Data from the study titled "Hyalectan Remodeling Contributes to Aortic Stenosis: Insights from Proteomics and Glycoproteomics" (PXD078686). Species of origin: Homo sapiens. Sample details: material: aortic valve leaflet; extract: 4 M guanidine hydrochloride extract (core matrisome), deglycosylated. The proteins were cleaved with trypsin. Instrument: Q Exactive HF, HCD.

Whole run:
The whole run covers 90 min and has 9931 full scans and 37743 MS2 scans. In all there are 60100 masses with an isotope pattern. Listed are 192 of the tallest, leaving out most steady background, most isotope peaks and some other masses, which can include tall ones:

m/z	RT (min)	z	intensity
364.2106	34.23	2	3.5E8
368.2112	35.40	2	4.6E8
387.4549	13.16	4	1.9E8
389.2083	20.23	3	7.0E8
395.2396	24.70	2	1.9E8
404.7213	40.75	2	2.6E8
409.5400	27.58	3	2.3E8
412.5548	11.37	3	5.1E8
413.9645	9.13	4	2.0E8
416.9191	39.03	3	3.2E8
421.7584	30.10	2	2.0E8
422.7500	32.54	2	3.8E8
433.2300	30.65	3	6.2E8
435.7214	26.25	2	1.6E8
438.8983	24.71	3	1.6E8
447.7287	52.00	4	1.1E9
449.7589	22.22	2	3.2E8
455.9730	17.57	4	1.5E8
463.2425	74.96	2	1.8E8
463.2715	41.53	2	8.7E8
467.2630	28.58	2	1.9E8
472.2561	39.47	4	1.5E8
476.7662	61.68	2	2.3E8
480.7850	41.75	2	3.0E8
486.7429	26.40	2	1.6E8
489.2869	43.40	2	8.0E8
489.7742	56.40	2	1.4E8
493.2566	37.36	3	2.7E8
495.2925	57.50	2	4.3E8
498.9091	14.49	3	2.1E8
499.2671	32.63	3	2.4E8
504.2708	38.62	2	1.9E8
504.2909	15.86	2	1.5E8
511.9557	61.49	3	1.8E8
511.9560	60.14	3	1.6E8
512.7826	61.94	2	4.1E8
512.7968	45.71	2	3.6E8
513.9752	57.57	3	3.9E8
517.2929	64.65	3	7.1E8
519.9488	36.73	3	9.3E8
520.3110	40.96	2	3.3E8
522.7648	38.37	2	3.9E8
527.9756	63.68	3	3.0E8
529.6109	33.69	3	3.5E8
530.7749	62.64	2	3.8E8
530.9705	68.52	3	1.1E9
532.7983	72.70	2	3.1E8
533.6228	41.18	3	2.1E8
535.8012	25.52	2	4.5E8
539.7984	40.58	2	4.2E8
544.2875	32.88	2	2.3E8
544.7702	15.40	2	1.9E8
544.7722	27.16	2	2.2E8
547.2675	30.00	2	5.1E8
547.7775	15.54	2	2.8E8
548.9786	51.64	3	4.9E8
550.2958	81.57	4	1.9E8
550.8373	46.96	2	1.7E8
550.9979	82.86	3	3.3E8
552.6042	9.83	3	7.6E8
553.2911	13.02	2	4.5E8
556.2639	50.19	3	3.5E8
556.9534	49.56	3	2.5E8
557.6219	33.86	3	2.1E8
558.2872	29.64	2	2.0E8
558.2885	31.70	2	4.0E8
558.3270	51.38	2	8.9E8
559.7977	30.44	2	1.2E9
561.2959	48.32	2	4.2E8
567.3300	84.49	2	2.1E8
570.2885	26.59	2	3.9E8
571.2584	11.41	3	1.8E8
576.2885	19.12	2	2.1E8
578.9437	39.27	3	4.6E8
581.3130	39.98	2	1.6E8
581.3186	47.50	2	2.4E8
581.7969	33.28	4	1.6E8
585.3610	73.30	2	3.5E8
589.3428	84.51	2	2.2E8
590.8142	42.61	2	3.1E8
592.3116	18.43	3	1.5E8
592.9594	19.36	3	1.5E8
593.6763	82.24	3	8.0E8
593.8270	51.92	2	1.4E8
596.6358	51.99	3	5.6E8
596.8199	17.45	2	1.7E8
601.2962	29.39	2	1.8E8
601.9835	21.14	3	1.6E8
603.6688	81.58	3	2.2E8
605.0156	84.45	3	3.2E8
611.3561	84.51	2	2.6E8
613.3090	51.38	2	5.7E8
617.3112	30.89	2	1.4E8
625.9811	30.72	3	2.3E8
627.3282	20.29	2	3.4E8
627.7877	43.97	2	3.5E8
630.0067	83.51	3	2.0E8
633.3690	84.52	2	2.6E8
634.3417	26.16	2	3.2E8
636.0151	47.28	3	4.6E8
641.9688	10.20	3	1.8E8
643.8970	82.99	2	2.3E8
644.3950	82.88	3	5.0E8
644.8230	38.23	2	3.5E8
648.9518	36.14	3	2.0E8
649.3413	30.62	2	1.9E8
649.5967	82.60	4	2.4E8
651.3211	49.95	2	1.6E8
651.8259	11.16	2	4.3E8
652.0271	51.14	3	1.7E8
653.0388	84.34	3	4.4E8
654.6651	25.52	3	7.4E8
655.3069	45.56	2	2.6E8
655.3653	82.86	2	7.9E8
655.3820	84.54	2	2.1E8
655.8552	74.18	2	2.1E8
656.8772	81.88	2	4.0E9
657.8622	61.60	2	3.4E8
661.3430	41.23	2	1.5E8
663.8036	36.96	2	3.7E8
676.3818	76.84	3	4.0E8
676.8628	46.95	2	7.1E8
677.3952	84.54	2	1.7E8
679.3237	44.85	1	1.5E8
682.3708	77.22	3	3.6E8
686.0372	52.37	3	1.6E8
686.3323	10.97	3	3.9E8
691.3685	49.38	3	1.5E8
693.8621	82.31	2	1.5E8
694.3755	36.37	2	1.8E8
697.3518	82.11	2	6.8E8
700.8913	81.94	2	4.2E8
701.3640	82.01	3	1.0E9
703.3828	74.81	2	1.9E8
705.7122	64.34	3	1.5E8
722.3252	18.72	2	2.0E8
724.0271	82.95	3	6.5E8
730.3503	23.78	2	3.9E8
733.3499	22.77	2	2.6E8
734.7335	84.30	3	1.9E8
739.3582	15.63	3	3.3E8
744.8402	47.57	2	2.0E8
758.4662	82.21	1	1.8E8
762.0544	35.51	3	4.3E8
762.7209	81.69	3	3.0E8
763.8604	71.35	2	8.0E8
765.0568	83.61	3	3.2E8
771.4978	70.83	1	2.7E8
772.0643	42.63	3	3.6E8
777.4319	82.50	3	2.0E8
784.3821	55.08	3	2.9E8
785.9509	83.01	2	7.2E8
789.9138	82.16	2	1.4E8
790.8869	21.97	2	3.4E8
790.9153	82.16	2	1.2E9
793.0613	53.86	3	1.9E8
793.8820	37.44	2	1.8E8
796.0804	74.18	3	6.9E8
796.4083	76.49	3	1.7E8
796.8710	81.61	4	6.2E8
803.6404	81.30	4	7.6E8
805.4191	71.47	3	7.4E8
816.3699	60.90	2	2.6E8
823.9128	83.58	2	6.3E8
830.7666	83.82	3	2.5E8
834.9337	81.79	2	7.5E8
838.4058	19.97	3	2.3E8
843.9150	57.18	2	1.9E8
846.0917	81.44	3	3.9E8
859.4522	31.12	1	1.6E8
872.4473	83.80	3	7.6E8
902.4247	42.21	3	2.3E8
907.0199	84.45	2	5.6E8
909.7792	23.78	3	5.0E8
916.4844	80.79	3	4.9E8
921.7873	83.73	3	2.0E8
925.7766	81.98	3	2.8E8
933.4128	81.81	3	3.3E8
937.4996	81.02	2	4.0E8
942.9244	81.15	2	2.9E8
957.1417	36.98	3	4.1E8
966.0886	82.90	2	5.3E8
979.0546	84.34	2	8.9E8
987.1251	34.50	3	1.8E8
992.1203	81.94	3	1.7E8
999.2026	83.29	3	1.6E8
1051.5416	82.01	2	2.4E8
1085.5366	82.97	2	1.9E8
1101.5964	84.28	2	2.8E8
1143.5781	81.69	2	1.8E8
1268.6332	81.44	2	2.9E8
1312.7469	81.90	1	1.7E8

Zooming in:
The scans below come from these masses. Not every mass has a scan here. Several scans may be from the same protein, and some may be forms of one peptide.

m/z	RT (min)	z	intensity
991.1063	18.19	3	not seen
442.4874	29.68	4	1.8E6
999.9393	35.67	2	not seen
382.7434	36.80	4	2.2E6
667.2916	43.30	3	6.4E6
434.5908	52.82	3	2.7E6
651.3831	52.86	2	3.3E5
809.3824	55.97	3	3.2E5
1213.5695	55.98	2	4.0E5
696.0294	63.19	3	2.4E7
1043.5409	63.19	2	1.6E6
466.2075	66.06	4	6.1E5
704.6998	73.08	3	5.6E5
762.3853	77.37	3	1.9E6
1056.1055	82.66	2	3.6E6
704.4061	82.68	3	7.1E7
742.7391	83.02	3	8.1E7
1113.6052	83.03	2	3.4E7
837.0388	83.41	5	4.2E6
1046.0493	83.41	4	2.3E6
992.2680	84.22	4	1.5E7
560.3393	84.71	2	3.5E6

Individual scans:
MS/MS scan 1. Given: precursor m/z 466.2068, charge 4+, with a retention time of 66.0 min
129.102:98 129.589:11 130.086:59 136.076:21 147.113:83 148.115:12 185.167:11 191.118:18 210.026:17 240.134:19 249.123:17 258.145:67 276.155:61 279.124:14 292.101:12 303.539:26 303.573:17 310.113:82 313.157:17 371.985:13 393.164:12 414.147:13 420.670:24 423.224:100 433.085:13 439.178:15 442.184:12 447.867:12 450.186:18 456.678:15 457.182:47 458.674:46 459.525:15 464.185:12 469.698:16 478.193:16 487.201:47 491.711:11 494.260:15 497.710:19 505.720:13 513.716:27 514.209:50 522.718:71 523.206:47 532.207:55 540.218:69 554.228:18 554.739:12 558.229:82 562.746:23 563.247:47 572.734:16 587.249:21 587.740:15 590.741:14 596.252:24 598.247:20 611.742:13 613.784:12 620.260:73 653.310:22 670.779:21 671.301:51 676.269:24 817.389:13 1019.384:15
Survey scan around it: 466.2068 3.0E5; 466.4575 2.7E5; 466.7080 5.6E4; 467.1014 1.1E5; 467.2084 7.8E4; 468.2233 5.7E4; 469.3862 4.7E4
Proposed peptide: unknown

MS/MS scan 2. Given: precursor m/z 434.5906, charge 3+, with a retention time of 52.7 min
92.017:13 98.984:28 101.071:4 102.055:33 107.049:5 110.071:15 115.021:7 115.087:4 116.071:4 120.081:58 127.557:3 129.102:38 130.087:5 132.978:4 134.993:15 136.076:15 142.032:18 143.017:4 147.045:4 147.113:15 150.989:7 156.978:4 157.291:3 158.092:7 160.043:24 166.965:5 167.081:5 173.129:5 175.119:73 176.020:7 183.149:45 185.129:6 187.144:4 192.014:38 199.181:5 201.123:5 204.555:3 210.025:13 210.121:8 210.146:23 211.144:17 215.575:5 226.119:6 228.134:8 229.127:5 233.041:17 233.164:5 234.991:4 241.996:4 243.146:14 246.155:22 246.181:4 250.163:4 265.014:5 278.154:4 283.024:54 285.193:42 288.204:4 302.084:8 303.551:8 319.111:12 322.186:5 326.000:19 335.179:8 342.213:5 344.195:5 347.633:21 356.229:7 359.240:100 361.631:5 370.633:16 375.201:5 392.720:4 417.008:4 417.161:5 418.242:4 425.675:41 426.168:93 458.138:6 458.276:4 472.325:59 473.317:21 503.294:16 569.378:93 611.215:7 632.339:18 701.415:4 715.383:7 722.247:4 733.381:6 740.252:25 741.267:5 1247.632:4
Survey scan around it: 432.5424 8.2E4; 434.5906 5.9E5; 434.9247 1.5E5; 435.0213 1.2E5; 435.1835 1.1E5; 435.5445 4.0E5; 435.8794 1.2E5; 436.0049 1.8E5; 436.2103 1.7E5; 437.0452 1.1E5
Proposed peptide: KNLFETPILAR
P(correct): 0.99
Also possible: none
Peaks accounted for:
| m/z | ion |
|---|---|
| 175.119 | y1 |
| 246.155 | y2 |
| 359.240 | y3 |
| 472.325 | y4 |
| 569.378 | y5 |
| 285.193 | y5++ |
| 243.146 | b2 |
| 356.229 | b3 |
| 503.294 | b4 |
| 632.339 | b5 |
| 733.381 | b6 |
| 158.092 | y1-NH3 |
| 229.127 | y2-NH3 |
| 342.213 | y3-NH3 |
| 226.119 | b2-NH3 |
| 715.383 | b6-H2O |
| 375.201 | NLF internal |
| 102.055 | E immonium |
| 120.081 | F immonium |

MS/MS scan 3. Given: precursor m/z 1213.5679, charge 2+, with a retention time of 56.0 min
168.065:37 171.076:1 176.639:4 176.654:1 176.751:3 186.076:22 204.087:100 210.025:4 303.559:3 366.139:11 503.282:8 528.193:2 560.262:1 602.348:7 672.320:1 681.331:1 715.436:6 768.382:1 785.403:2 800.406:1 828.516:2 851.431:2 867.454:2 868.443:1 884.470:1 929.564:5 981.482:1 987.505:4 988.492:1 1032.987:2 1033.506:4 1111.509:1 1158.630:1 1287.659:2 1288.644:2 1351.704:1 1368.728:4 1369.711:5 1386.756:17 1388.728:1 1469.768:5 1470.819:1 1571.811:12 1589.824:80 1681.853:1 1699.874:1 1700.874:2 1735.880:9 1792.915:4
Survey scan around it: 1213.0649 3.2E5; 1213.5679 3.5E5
Proposed peptide: EVN(HexNAc2Hex3Fuc1)DTLLVNELK as its M+1 isotope
P(correct): 0.90
Also possible: none
Peaks accounted for:
| m/z | ion |
|---|---|
| 503.282 | y4 |
| 602.348 | y5 |
| 715.436 | y6 |
| 828.516 | y7 |
| 929.564 | y8 |
| 1158.630 | y10 |
| 672.320 | b6 |
| 785.403 | b7 |
| 884.470 | b8 |
| 768.382 | b7-NH3 |
| 981.482 | b9-NH3 |
| 168.065 | HexNAc-2H2O oxonium |
| 186.076 | HexNAc-H2O oxonium |
| 204.087 | HexNAc oxonium |
| 366.139 | HexHexNAc oxonium |
| 528.193 | Hex2HexNAc oxonium |
| 868.443 | Y1+Fuc++ |
| 1386.756 | Y0 |
| 1589.824 | Y1 |
| 1735.880 | Y1+Fuc |
| 1792.915 | Y2 |

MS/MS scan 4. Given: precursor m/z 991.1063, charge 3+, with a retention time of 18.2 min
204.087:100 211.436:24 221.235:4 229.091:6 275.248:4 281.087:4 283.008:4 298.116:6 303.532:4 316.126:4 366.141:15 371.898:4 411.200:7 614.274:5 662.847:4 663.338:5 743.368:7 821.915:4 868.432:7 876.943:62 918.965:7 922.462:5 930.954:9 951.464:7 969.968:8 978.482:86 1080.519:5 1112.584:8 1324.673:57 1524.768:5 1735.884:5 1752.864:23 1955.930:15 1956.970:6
Proposed peptide: N(HexNAc2Hex5)NSIPDKQITASSSYK as its M+2 isotope
P(correct): 0.90
Also possible: none
Peaks accounted for:
| m/z | ion |
|---|---|
| 743.368 | y7 |
| 1112.584 | y10 |
| 1324.673 | y12 |
| 662.847 | y12++ |
| 1524.768 | y14 |
| 229.091 | b2 |
| 316.126 | b3 |
| 298.116 | b3-H2O |
| 411.200 | b4-H2O |
| 204.087 | HexNAc oxonium |
| 366.141 | HexHexNAc oxonium |
| 876.943 | Y0++ |
| 978.482 | Y1++ |
| 1752.864 | Y0 |
| 1955.930 | Y1 |

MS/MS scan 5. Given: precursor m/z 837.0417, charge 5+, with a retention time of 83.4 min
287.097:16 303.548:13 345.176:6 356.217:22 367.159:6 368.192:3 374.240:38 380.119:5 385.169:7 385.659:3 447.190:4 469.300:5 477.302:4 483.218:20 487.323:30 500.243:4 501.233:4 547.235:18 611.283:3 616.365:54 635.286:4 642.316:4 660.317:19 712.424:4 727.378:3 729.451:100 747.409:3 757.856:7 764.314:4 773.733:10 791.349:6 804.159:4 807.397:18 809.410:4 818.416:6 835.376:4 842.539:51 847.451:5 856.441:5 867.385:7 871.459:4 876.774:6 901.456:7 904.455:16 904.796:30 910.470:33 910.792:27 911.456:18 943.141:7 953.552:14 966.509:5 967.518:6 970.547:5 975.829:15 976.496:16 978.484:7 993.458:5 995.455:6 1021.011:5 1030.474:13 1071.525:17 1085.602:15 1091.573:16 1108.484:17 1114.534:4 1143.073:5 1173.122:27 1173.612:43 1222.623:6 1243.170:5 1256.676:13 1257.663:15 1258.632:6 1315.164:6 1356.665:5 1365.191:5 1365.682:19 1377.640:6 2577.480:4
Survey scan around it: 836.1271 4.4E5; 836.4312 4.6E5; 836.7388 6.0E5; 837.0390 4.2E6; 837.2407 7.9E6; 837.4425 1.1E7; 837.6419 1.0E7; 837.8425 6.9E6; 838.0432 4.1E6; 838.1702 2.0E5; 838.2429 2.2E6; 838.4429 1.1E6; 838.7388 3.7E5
Proposed peptide: SKESDIMTTN(deam)GVIHVVDKLLYPADTPVGNDQLLEILNK
P(correct): 0.98
Also possible: none
Peaks accounted for:
| m/z | ion |
|---|---|
| 374.240 | y3 |
| 487.323 | y4 |
| 616.365 | y5 |
| 729.451 | y6 |
| 842.539 | y7 |
| 1085.602 | y9 |
| 1256.676 | y11 |
| 345.176 | b3 |
| 547.235 | b5 |
| 660.317 | b6 |
| 791.349 | b7 |
| 993.458 | b9 |
| 1108.484 | b10 |
| 1377.640 | b13 |
| 757.856 | b14++ |
| 807.397 | b15++ |
| 978.484 | b18++ |
| 1091.573 | b20++ |
| 1173.122 | b21++ |
| 876.774 | b24+++ |
| 1365.191 | b25++ |
| 910.470 | b25+++ |
| 975.829 | b27+++ |
| 712.424 | y6-NH3 |
| 356.217 | y6-H2O++ |
| 953.552 | y8-NH3 |
| 642.316 | b6-H2O |
| 1356.665 | b25-NH3++ |
| 287.097 | GND internal |
| 368.192 | PVGN internal |
| 385.169 | PADT internal |
| 447.190 | SDIM internal |
| 469.300 | LLEI internal |
| 483.218 | PVGND internal |

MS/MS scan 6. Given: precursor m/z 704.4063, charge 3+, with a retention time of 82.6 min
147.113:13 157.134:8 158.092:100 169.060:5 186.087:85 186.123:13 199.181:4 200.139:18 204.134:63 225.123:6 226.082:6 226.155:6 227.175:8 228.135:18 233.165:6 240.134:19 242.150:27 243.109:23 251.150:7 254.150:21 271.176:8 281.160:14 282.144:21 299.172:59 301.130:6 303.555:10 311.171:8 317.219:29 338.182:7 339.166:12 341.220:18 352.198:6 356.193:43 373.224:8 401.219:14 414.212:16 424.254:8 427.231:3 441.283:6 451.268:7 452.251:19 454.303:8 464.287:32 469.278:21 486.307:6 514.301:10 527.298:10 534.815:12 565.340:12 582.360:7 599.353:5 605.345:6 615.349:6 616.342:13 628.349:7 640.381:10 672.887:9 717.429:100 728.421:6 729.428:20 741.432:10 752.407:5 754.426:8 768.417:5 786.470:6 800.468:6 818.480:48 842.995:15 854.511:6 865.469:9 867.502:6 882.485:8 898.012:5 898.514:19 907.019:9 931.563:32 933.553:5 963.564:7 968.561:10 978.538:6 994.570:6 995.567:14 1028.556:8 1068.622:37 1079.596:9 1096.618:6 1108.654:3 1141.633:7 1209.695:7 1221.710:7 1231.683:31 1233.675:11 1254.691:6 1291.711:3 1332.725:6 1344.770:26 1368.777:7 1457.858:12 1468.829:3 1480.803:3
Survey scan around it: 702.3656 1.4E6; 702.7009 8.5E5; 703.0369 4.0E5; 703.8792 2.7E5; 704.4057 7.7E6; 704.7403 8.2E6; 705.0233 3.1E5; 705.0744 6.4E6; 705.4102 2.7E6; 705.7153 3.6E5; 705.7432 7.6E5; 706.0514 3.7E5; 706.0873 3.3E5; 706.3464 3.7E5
Proposed peptide: NALQNIILYHLTPGVFIGK
P(correct): 0.99
Also possible: none
Peaks accounted for:
| m/z | ion |
|---|---|
| 147.113 | y1 |
| 204.134 | y2 |
| 317.219 | y3 |
| 464.287 | y4 |
| 717.429 | y7 |
| 818.480 | y8 |
| 931.563 | y9 |
| 1068.622 | y10 |
| 534.815 | y10++ |
| 1231.683 | y11 |
| 616.342 | y11++ |
| 1344.770 | y12 |
| 672.887 | y12++ |
| 1457.858 | y13 |
| 729.428 | y13++ |
| 842.995 | y15++ |
| 907.019 | y16++ |
| 963.564 | y17++ |
| 186.087 | b2 |
| 299.172 | b3 |
| 427.231 | b4 |
| 186.123 | y2-H2O |
| 800.468 | y8-H2O |
| 898.514 | y16-NH3++ |
| 169.060 | b2-NH3 |
| 281.160 | b3-H2O |
| 282.144 | b3-NH3 |
| 158.092 | a2 |
| 271.176 | a3 |
| 199.181 | II-CO internal |
| 200.139 | NI-CO internal |
| 227.175 | II internal |
| 228.135 | NI internal |
| 242.150 | LQ internal |
| 243.109 | QN internal |
| 251.150 | HL internal |
| 254.150 | PGV internal |
| 301.130 | YH internal |
| 341.220 | NII internal |
| 352.198 | HLT internal |
| 356.193 | LQN internal |
| 401.219 | PGVF internal |
| 414.212 | LYH internal |
| 454.303 | NIIL internal |
| 469.278 | LQNI internal |
| 514.301 | PGVFI internal |
| 527.298 | ILYH internal |

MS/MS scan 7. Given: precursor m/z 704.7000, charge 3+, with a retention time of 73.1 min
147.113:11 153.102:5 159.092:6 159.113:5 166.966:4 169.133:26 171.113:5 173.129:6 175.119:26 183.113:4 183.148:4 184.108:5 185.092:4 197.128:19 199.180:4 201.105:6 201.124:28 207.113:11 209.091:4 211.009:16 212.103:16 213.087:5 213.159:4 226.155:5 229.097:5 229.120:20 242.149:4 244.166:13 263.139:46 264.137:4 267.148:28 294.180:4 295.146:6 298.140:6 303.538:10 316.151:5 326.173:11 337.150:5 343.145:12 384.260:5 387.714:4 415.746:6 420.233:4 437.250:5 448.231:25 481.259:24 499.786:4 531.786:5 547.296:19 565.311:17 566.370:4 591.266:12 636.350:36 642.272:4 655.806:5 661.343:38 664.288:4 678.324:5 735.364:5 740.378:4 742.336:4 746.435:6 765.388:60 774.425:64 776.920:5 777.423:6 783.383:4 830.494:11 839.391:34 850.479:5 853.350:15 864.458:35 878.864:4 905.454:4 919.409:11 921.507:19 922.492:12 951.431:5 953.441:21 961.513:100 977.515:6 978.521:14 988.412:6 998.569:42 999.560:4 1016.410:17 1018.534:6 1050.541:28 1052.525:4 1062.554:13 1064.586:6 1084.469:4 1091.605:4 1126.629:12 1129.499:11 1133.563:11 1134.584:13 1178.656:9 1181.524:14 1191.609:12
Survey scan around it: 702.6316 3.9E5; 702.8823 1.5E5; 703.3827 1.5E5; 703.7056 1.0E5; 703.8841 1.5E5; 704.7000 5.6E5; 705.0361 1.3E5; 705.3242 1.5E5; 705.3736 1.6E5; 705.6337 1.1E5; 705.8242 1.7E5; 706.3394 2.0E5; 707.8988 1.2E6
Proposed peptide: (+26)-NAVHVNLFETPVEAQYVR
P(correct): 0.85
Also possible: none
Peaks accounted for:
| m/z | ion |
|---|---|
| 175.119 | y1 |
| 437.250 | y3 |
| 565.311 | y4 |
| 636.350 | y5 |
| 765.388 | y6 |
| 864.458 | y7 |
| 961.513 | y8 |
| 481.259 | y8++ |
| 1062.554 | y9 |
| 531.786 | y9++ |
| 1191.609 | y10 |
| 212.103 | b2 |
| 448.231 | b4 |
| 547.296 | b5 |
| 661.343 | b6 |
| 774.425 | b7 |
| 387.714 | b7++ |
| 921.507 | b8 |
| 1050.541 | b9 |
| 977.515 | y17-H2O++ |
| 1133.563 | b10-H2O |
| 184.108 | a2 |
| 420.233 | a4 |
| 746.435 | a7 |
| 169.133 | PV-CO internal |
| 171.113 | AV internal |
| 197.128 | PV internal |
| 201.124 | VE-CO internal |
| 229.120 | VE internal |
| 263.139 | YV internal |
| 326.173 | PVE internal |

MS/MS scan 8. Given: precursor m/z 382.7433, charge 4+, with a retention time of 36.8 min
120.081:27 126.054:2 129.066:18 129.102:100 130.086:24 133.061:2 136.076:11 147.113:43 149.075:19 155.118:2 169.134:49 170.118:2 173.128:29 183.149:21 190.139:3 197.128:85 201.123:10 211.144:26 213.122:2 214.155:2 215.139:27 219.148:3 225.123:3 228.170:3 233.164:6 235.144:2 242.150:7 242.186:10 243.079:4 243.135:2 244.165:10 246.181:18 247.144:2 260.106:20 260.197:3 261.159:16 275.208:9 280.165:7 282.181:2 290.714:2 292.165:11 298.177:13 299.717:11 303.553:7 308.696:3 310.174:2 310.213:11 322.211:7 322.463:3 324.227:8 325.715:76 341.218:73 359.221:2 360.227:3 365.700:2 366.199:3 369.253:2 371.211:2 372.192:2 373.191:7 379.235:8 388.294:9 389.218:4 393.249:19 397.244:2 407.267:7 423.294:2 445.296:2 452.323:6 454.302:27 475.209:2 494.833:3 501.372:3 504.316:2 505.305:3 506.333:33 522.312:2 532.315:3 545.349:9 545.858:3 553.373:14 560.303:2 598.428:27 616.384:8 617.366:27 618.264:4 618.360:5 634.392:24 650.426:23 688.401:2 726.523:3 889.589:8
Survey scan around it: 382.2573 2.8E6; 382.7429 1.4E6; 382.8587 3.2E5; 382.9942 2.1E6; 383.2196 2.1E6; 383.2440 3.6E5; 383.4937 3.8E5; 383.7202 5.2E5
Proposed peptide: EIPVTVYKPIIKK
P(correct): 0.99
Also possible: none
Peaks accounted for:
| m/z | ion |
|---|---|
| 147.113 | y1 |
| 275.208 | y2 |
| 388.294 | y3 |
| 501.372 | y4 |
| 598.428 | y5 |
| 299.717 | y5++ |
| 726.523 | y6 |
| 889.589 | y7 |
| 445.296 | y7++ |
| 494.833 | y8++ |
| 545.349 | y9++ |
| 322.211 | y11++++ |
| 243.135 | b2 |
| 129.102 | y1-H2O |
| 130.086 | y1-NH3 |
| 225.123 | b2-H2O |
| 215.139 | a2 |
| 136.076 | Y immonium |
| 322.463 | y11++++ isotope |
Looks chimeric with: LPVLPPK [z=2] - b2 211.144, y2 244.165, b3 310.213, y3 341.218, b4 423.294, y4 454.302, y5 553.373, y6 650.426

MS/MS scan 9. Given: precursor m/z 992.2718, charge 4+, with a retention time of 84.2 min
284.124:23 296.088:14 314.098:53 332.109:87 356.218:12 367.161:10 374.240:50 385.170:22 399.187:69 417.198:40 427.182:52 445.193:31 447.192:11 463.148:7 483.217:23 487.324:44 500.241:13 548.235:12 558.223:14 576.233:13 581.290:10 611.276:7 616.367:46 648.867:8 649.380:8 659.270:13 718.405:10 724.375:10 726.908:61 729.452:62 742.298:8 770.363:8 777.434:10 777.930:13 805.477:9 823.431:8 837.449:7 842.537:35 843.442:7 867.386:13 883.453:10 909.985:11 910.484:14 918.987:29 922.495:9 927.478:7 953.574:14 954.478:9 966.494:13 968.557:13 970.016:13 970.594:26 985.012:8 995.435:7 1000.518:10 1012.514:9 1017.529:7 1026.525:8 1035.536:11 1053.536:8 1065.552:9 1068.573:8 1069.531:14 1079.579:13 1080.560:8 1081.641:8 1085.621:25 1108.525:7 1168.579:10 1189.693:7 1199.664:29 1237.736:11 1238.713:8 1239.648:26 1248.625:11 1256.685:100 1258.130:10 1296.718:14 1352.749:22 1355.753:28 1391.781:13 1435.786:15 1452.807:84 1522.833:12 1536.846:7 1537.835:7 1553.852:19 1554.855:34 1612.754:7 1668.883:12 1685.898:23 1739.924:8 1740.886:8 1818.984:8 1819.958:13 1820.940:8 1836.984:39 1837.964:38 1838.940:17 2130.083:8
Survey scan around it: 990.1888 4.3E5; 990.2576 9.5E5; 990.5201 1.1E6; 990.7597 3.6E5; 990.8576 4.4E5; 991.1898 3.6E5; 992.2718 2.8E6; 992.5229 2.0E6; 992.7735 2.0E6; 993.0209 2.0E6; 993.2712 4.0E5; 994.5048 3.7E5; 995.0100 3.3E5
Relative to scan 5, this peptide measures about 215.11 Da lighter. Shared peaks include scan 5's y3, y4, y5, y6, y7, y9 and y11. Shifted by that mass, divided by the ion's charge: scan 5's b6 to 445.193 (b4 here), b7 to 576.233 (b5 here), b21++ to 1065.552 (b19++ here).
Proposed peptide: ESDIMTTN(deam)GVIHVVDKLLYPADTPVGNDQLLEILNK
P(correct): 0.70
Also possible: none
Peaks accounted for:
| m/z | ion |
|---|---|
| 374.240 | y3 |
| 487.324 | y4 |
| 616.367 | y5 |
| 729.452 | y6 |
| 842.537 | y7 |
| 970.594 | y8 |
| 1085.621 | y9 |
| 1199.664 | y10 |
| 1256.685 | y11 |
| 1355.753 | y12 |
| 1452.807 | y13 |
| 726.908 | y13++ |
| 1553.852 | y14 |
| 777.434 | y14++ |
| 1668.883 | y15 |
| 1739.924 | y16 |
| 1836.984 | y17 |
| 918.987 | y17++ |
| 1000.518 | y18++ |
| 332.109 | b3 |
| 445.193 | b4 |
| 576.233 | b5 |
| 1612.754 | b15 |
| 927.478 | b17++ |
| 2130.083 | b19 |
| 1065.552 | b19++ |
| 953.574 | y8-NH3 |
| 1239.648 | y11-NH3 |
| 1435.786 | y13-NH3 |
| 1819.958 | y17-NH3 |
| 909.985 | y17-H2O++ |
| 910.484 | y17-NH3++ |
| 314.098 | b3-H2O |
| 427.182 | b4-H2O |
| 558.223 | b5-H2O |
| 659.270 | b6-H2O |
| 1248.625 | b23-H2O++ |
| 417.198 | a4 |
| 548.235 | a5 |
| 284.124 | PAD internal |
| 356.218 | LLE internal |
| 385.170 | PADT internal |
| 447.192 | SDIM internal |
| 483.217 | PVGND internal |
| 581.290 | PADTPV internal |
| 611.276 | PVGNDQ internal |
| 777.930 | y14++ isotope |
| 1554.855 | y14 isotope |

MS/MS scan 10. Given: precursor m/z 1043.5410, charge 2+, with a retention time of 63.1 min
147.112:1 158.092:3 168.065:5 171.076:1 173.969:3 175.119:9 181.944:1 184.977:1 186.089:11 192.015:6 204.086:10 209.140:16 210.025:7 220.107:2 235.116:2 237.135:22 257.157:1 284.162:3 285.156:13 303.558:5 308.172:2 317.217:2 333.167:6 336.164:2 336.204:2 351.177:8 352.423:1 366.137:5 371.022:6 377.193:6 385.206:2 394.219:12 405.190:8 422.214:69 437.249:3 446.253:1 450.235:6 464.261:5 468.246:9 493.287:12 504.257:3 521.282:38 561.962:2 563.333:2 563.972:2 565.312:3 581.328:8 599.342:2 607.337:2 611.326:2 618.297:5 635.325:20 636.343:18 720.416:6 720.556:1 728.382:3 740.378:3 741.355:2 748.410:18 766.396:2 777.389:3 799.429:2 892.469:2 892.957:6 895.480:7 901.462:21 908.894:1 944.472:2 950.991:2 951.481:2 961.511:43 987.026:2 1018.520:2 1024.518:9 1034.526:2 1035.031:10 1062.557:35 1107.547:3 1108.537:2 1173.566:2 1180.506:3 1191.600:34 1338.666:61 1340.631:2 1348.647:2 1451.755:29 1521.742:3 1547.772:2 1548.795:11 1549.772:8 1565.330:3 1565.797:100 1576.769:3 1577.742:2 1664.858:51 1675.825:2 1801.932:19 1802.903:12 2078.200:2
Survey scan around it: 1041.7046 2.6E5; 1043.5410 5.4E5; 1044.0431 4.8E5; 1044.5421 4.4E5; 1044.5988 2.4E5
Compared with scan 7, the neutral mass is about 26.01 Da lighter. The peaks in common include scan 7's y1, y3, y4, y5, y8, y9 and y10. Shifted by that mass: scan 7's b2 to 186.089, b4 to 422.214, b5 to 521.282, b6 to 635.325, b7 to 748.410.
Proposed peptide: NAVHVNLFETPVEAQYVR
P(correct): 0.99
Also possible: none
Peaks accounted for:
| m/z | ion |
|---|---|
| 175.119 | y1 |
| 437.249 | y3 |
| 565.312 | y4 |
| 636.343 | y5 |
| 961.511 | y8 |
| 1062.557 | y9 |
| 1191.600 | y10 |
| 1338.666 | y11 |
| 1451.755 | y12 |
| 1565.797 | y13 |
| 1664.858 | y14 |
| 1801.932 | y15 |
| 901.462 | y15++ |
| 950.991 | y16++ |
| 186.089 | b2 |
| 285.156 | b3 |
| 422.214 | b4 |
| 521.282 | b5 |
| 635.325 | b6 |
| 748.410 | b7 |
| 895.480 | b8 |
| 1024.518 | b9 |
| 944.472 | y8-NH3 |
| 1547.772 | y13-H2O |
| 892.469 | y15-H2O++ |
| 892.957 | y15-NH3++ |
| 405.190 | b4-NH3 |
| 504.257 | b5-NH3 |
| 618.297 | b6-NH3 |
| 1107.547 | b10-H2O |
| 1108.537 | b10-NH3 |
| 158.092 | a2 |
| 257.157 | a3 |
| 394.219 | a4 |
| 493.287 | a5 |
| 720.416 | a7 |
| 1034.526 | prec-H2O++ |
| 1035.031 | prec-NH3++ |
| 209.140 | VH-CO internal |
| 237.135 | VH internal |
| 308.172 | AVH internal |
| 336.204 | VHV internal |
| 351.177 | HVN internal |
| 464.261 | HVNL internal |

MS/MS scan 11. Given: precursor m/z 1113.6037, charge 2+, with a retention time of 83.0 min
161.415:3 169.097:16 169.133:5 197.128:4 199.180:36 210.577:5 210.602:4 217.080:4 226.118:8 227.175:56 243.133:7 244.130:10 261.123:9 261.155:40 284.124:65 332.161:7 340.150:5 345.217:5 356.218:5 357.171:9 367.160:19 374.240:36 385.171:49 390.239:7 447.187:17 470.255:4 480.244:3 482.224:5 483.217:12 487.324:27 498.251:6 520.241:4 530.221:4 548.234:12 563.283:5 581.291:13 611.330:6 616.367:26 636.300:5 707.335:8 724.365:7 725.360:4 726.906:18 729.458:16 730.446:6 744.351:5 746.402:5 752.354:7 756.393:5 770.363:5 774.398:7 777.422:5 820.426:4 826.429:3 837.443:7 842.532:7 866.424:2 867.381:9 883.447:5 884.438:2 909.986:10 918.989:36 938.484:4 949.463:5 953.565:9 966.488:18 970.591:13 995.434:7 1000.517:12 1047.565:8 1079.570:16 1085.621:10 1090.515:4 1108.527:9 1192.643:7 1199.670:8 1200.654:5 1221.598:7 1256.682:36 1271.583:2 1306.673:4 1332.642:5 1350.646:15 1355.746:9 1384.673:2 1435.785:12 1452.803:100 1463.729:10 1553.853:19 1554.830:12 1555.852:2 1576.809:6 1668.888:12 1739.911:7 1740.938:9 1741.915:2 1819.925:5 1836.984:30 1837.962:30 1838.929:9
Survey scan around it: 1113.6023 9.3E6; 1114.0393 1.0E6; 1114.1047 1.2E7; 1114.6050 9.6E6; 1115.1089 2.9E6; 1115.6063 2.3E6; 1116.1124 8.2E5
Compared with scan 5, the neutral mass is about 1954.98 Da lighter. Shared peaks include scan 5's y3, y4, y5, y6, y7, y9 and y11.
Proposed peptide: LLYPADTPVGNDQLLEILNK
P(correct): 0.99
Also possible: none
Peaks accounted for:
| m/z | ion |
|---|---|
| 261.155 | y2 |
| 374.240 | y3 |
| 487.324 | y4 |
| 616.367 | y5 |
| 729.458 | y6 |
| 842.532 | y7 |
| 970.591 | y8 |
| 1085.621 | y9 |
| 1199.670 | y10 |
| 1256.682 | y11 |
| 1355.746 | y12 |
| 1452.803 | y13 |
| 726.906 | y13++ |
| 1553.853 | y14 |
| 777.422 | y14++ |
| 1668.888 | y15 |
| 1836.984 | y17 |
| 918.989 | y17++ |
| 1000.517 | y18++ |
| 227.175 | b2 |
| 390.239 | b3 |
| 774.398 | b7 |
| 1384.673 | b13 |
| 244.130 | y2-NH3 |
| 953.565 | y8-NH3 |
| 1435.785 | y13-NH3 |
| 826.429 | y15-NH3++ |
| 1819.925 | y17-NH3 |
| 909.986 | y17-H2O++ |
| 756.393 | b7-H2O |
| 199.180 | a2 |
| 169.097 | PA internal |
| 169.133 | PV-CO internal |
| 197.128 | PV internal |
| 217.080 | DT internal |
| 243.133 | LE internal |
| 261.123 | YP internal |
| 284.124 | PAD internal |
| 332.161 | YPA internal |
| 356.218 | LLE internal |
| 385.171 | PADT internal |
| 447.187 | YPAD internal |
| 482.224 | PADTP internal |
| 483.217 | PVGND internal |
| 581.291 | PADTPV internal |

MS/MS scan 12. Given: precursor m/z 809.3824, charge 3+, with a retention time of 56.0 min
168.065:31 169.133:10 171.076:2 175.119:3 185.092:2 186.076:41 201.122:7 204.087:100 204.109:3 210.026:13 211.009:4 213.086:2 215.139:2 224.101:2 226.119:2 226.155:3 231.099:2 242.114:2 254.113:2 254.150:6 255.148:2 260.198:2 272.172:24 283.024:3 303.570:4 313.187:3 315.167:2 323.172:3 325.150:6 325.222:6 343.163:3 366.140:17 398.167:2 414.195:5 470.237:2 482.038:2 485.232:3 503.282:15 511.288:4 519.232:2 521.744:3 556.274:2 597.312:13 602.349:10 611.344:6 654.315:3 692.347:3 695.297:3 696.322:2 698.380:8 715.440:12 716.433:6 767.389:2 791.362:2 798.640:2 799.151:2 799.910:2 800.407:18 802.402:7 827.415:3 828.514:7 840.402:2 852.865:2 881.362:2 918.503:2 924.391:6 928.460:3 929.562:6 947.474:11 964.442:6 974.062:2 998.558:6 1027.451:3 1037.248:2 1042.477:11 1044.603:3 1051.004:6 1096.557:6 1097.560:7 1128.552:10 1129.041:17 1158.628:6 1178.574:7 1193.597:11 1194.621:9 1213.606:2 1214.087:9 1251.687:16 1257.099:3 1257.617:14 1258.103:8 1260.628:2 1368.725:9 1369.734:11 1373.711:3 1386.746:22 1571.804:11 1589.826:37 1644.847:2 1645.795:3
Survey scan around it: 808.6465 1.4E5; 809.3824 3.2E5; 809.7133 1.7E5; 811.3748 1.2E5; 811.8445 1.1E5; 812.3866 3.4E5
Proposed peptide: EVNDTLLVNELK carrying about 1038 Da of N-glycan of unsettled composition, taking the precursor as the M+1 isotope peak
P(correct): 0.90
Also possible: none
Peaks accounted for:
| m/z | ion |
|---|---|
| 260.198 | y2 |
| 503.282 | y4 |
| 602.349 | y5 |
| 715.440 | y6 |
| 828.514 | y7 |
| 929.562 | y8 |
| 1044.603 | y9 |
| 1158.628 | y10 |
| 343.163 | b3 |
| 325.150 | b3-H2O |
| 654.315 | b6-H2O |
| 767.389 | b7-H2O |
| 201.122 | a2 |
| 315.167 | a3 |
| 168.065 | HexNAc-2H2O oxonium |
| 186.076 | HexNAc-H2O oxonium |
| 204.087 | HexNAc oxonium |
| 366.140 | HexHexNAc oxonium |
| 1386.746 | Y0 |
| 1589.826 | Y1 |
| 215.139 | TL internal |

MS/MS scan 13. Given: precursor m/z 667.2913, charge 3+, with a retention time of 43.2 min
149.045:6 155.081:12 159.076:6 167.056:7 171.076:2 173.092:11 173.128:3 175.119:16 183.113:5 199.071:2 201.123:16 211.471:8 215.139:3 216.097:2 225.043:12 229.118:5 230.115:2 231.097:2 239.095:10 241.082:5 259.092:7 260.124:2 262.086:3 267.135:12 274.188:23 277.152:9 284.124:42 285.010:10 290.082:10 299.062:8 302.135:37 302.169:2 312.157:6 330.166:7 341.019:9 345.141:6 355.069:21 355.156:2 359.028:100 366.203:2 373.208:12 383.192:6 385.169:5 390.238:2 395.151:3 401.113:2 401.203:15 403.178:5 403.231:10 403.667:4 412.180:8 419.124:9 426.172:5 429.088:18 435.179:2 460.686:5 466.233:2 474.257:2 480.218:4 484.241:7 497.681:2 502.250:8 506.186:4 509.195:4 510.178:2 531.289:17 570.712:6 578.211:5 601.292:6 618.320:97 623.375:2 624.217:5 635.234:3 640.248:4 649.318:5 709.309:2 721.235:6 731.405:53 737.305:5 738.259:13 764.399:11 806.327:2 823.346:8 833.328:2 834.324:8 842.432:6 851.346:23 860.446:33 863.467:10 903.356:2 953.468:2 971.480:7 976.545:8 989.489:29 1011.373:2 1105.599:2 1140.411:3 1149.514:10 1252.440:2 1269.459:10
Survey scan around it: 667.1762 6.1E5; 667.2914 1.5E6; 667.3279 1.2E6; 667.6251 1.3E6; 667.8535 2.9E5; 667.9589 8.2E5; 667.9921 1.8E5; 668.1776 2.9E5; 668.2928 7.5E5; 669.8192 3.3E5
Proposed peptide: NPC(cam)HN(deam)GGLC(cam)EEISQEVR
P(correct): 0.90
Also possible: N(deam)PC(cam)HNGGLC(cam)EEISQEVR 0.10
The doubt is over which residue is modified.
Peaks accounted for, assuming the first:
| m/z | ion |
|---|---|
| 175.119 | y1 |
| 274.188 | y2 |
| 403.231 | y3 |
| 531.289 | y4 |
| 618.320 | y5 |
| 731.405 | y6 |
| 366.203 | y6++ |
| 860.446 | y7 |
| 989.489 | y8 |
| 1149.514 | y9 |
| 509.195 | b4 |
| 624.217 | b5 |
| 738.259 | b7 |
| 851.346 | b8 |
| 426.172 | b8++ |
| 1011.373 | b9 |
| 506.186 | b9++ |
| 1140.411 | b10 |
| 570.712 | b10++ |
| 1269.459 | b11 |
| 635.234 | b11++ |
| 601.292 | y5-NH3 |
| 842.432 | y7-H2O |
| 971.480 | y8-H2O |
| 721.235 | b7-NH3 |
| 833.328 | b8-H2O |
| 834.324 | b8-NH3 |
| 497.681 | b9-NH3++ |
| 1252.440 | b11-NH3 |
| 823.346 | a8 |
| 173.128 | IS-CO internal |
| 183.113 | IS-H2O internal |
| 201.123 | IS internal |
| 216.097 | SQ internal |
| 229.118 | EV internal |
| 231.097 | EE-CO internal |
| 241.082 | EE-H2O internal |
| 259.092 | EE internal |
| 262.086 | C(cam)E-CO internal |
| 290.082 | C(cam)E internal |
| 312.157 | EIS-H2O internal |
| 330.166 | EIS internal |
| 345.141 | SQE internal |
| 395.151 | PC(cam)H internal |
| 401.113 | C(cam)EE-H2O internal |
| 419.124 | C(cam)EE internal |
| 510.178 | PC(cam)HN(deam) internal |

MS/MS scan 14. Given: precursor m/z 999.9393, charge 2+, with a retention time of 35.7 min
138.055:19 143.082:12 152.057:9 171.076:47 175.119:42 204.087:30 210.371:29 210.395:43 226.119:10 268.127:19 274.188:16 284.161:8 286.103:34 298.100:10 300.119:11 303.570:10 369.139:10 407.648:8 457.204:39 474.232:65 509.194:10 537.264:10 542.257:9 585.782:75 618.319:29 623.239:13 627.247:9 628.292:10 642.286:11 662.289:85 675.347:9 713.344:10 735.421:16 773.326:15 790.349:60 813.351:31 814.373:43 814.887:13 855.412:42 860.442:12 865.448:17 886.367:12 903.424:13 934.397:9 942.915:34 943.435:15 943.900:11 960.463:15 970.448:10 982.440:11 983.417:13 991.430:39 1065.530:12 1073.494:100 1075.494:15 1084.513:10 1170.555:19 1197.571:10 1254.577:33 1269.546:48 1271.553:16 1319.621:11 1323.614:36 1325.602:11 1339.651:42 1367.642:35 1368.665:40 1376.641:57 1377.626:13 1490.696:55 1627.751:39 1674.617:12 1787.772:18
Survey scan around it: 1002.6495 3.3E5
Relative to scan 13, the neutral mass is about 0.99 Da lighter. The peaks in common include scan 13's b4, y1, y2, y5 and y7. Moved by the same mass: scan 13's b5 to 623.239.
Proposed peptide: NPC(cam)HNGGLC(cam)EEISQEVR
P(correct): 0.99
Also possible: none
Peaks accounted for:
| m/z | ion |
|---|---|
| 175.119 | y1 |
| 274.188 | y2 |
| 618.319 | y5 |
| 860.442 | y7 |
| 1319.621 | y11 |
| 1376.641 | y12 |
| 1490.696 | y13 |
| 1627.751 | y14 |
| 814.373 | y14++ |
| 1787.772 | y15 |
| 942.915 | y16++ |
| 509.194 | b4 |
| 623.239 | b5 |
| 934.397 | y16-NH3++ |
| 991.430 | prec-NH3++ |

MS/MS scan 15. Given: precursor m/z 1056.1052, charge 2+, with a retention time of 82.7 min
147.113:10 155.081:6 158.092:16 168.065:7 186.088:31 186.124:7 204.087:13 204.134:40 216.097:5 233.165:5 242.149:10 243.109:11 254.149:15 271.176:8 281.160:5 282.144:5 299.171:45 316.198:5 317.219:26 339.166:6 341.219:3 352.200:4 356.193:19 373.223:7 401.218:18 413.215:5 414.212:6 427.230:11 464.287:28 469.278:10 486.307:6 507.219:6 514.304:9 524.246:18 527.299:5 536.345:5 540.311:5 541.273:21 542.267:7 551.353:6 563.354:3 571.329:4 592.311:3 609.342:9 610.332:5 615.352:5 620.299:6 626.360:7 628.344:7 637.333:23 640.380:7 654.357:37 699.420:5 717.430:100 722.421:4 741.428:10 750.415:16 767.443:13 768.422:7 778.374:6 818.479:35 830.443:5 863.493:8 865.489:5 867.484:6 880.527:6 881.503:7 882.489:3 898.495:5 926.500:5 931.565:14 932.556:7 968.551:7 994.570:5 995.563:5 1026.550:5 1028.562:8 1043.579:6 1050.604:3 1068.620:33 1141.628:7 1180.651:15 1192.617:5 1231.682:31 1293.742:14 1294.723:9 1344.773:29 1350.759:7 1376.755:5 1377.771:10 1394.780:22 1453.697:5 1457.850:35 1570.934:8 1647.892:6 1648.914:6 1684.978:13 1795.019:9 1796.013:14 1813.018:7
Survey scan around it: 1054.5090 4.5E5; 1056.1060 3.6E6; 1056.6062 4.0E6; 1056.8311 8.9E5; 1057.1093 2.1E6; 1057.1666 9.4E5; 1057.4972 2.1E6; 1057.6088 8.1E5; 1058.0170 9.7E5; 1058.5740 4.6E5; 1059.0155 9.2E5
The same neutral mass as scan 6, at another charge and at about the same time. The peaks in common include scan 6's y4, y7, y8, y9, y10, y11, y12 and y13.
Proposed peptide: NALQNIILYHLTPGVFIGK
P(correct): 0.99
Also possible: none
Peaks accounted for:
| m/z | ion |
|---|---|
| 147.113 | y1 |
| 204.134 | y2 |
| 317.219 | y3 |
| 464.287 | y4 |
| 563.354 | y5 |
| 717.430 | y7 |
| 818.479 | y8 |
| 931.565 | y9 |
| 1068.620 | y10 |
| 1231.682 | y11 |
| 1344.773 | y12 |
| 1457.850 | y13 |
| 1570.934 | y14 |
| 1684.978 | y15 |
| 186.088 | b2 |
| 299.171 | b3 |
| 427.230 | b4 |
| 541.273 | b5 |
| 654.357 | b6 |
| 767.443 | b7 |
| 880.527 | b8 |
| 1043.579 | b9 |
| 1180.651 | b10 |
| 1293.742 | b11 |
| 1394.780 | b12 |
| 186.124 | y2-H2O |
| 1050.604 | y10-H2O |
| 1796.013 | y16-NH3 |
| 281.160 | b3-H2O |
| 282.144 | b3-NH3 |
| 524.246 | b5-NH3 |
| 637.333 | b6-NH3 |
| 750.415 | b7-NH3 |
| 863.493 | b8-NH3 |
| 1376.755 | b12-H2O |
| 158.092 | a2 |
| 271.176 | a3 |
| 626.360 | a6 |
| 155.081 | PG internal |
| 242.149 | LQ internal |
| 243.109 | QN internal |
| 254.149 | PGV internal |
| 341.219 | NII internal |
| 352.200 | HLT internal |
| 356.193 | LQN internal |
| 401.218 | PGVF internal |
| 414.212 | LYH internal |
| 469.278 | LQNI internal |
| 514.304 | PGVFI internal |
| 527.299 | ILYH internal |

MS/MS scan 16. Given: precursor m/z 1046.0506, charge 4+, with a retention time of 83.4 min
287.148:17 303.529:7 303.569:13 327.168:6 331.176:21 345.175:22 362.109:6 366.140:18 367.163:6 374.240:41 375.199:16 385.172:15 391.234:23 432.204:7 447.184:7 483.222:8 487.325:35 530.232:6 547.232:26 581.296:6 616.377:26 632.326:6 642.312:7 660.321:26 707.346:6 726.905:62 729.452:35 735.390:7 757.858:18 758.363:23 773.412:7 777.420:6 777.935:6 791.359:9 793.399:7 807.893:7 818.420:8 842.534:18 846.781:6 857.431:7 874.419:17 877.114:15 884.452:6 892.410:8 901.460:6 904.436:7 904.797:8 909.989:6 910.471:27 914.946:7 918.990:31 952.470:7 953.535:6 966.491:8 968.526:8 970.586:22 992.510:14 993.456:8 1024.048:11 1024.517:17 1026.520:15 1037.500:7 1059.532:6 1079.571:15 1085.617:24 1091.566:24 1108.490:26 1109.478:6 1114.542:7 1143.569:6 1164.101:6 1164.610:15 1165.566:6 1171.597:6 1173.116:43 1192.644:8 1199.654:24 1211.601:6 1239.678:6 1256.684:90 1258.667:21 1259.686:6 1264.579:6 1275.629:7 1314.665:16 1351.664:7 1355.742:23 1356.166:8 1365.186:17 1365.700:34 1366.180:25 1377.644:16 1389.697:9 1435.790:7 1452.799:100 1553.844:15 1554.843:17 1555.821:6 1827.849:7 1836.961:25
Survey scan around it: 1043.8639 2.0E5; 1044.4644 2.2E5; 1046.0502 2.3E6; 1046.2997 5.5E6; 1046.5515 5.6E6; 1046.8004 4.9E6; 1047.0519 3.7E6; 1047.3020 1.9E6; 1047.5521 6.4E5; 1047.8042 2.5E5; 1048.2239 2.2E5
The same neutral mass as scan 5, at another charge and at about the same time. Recurring here: that scan's b25+++, y3, y4, y5, y6, y7, y9 and y11.
Proposed peptide: SKESDIMTTN(deam)GVIHVVDKLLYPADTPVGNDQLLEILNK
P(correct): 0.98
Also possible: none
Peaks accounted for:
| m/z | ion |
|---|---|
| 374.240 | y3 |
| 487.325 | y4 |
| 616.377 | y5 |
| 729.452 | y6 |
| 842.534 | y7 |
| 970.586 | y8 |
| 1085.617 | y9 |
| 1199.654 | y10 |
| 1256.684 | y11 |
| 1355.742 | y12 |
| 1452.799 | y13 |
| 726.905 | y13++ |
| 1553.844 | y14 |
| 777.420 | y14++ |
| 1836.961 | y17 |
| 918.990 | y17++ |
| 345.175 | b3 |
| 432.204 | b4 |
| 547.232 | b5 |
| 660.321 | b6 |
| 791.359 | b7 |
| 892.410 | b8 |
| 993.456 | b9 |
| 1108.490 | b10 |
| 1264.579 | b12 |
| 1377.644 | b13 |
| 757.858 | b14++ |
| 1827.849 | b17 |
| 1091.566 | b20++ |
| 1173.116 | b21++ |
| 1314.665 | b24++ |
| 1365.186 | b25++ |
| 910.471 | b25+++ |
| 1239.678 | y11-NH3 |
| 1435.790 | y13-NH3 |
| 909.989 | y17-H2O++ |
| 327.168 | b3-H2O |
| 642.312 | b6-H2O |
| 1026.520 | b19-NH3++ |
| 1164.101 | b21-H2O++ |
| 1164.610 | b21-NH3++ |
| 1356.166 | b25-H2O++ |
| 632.326 | a6 |
| 385.172 | PADT internal |
| 447.184 | YPAD internal |
| 483.222 | PVGND internal |
| 581.296 | PADTPV internal |
| 758.363 | b14++ isotope |
| 1554.843 | y14 isotope |

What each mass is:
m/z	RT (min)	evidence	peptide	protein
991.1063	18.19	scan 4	N(HexNAc2Hex5)NSIPDKQITASSSYK as its M+2 isotope	MFGE8
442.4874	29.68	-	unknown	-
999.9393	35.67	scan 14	NPC(cam)HNGGLC(cam)EEISQEVR	MFGE8
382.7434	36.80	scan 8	EIPVTVYKPIIKK	a variant or close relative of POSTN
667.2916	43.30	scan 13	NPC(cam)HN(deam)GGLC(cam)EEISQEVR (site uncertain)	MFGE8
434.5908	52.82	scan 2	KNLFETPILAR	MFGE8
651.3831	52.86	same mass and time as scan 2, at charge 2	KNLFETPILAR	MFGE8
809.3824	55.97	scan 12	EVNDTLLVNELK, glycosylated (about 1038 Da of glycan, composition uncertain), taking the precursor as the M+1 isotope peak	POSTN
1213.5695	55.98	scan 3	EVN(HexNAc2Hex3Fuc1)DTLLVNELK as its M+1 isotope	POSTN
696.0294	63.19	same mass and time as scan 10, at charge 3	NAVHVNLFETPVEAQYVR	MFGE8
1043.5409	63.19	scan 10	NAVHVNLFETPVEAQYVR	MFGE8
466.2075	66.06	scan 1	unknown	-
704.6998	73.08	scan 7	(+26)-NAVHVNLFETPVEAQYVR	MFGE8
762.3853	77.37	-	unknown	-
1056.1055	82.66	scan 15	NALQNIILYHLTPGVFIGK	POSTN
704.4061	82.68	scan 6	NALQNIILYHLTPGVFIGK	POSTN
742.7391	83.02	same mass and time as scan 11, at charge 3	LLYPADTPVGNDQLLEILNK	POSTN
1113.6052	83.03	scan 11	LLYPADTPVGNDQLLEILNK	POSTN
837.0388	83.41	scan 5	SKESDIMTTN(deam)GVIHVVDKLLYPADTPVGNDQLLEILNK	POSTN
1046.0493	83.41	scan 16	SKESDIMTTN(deam)GVIHVVDKLLYPADTPVGNDQLLEILNK	POSTN
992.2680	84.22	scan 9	ESDIMTTN(deam)GVIHVVDKLLYPADTPVGNDQLLEILNK (uncertain)	POSTN, if the peptide is right
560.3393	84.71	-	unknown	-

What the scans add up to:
- Scans 2, 4, 7, 10, 13 and 14: 4 peptides of Lactadherin (MFGE8, Q08431). These scans cover residues 30-46, 189-206, 238-253 and 355-365 of its 387 residues.
- Scans 3, 5, 6, 8, 11, 12, 15 and 16: 5 peptides of Periostin (POSTN, Q15063) or of its close relatives. Scan 9 may belong here too.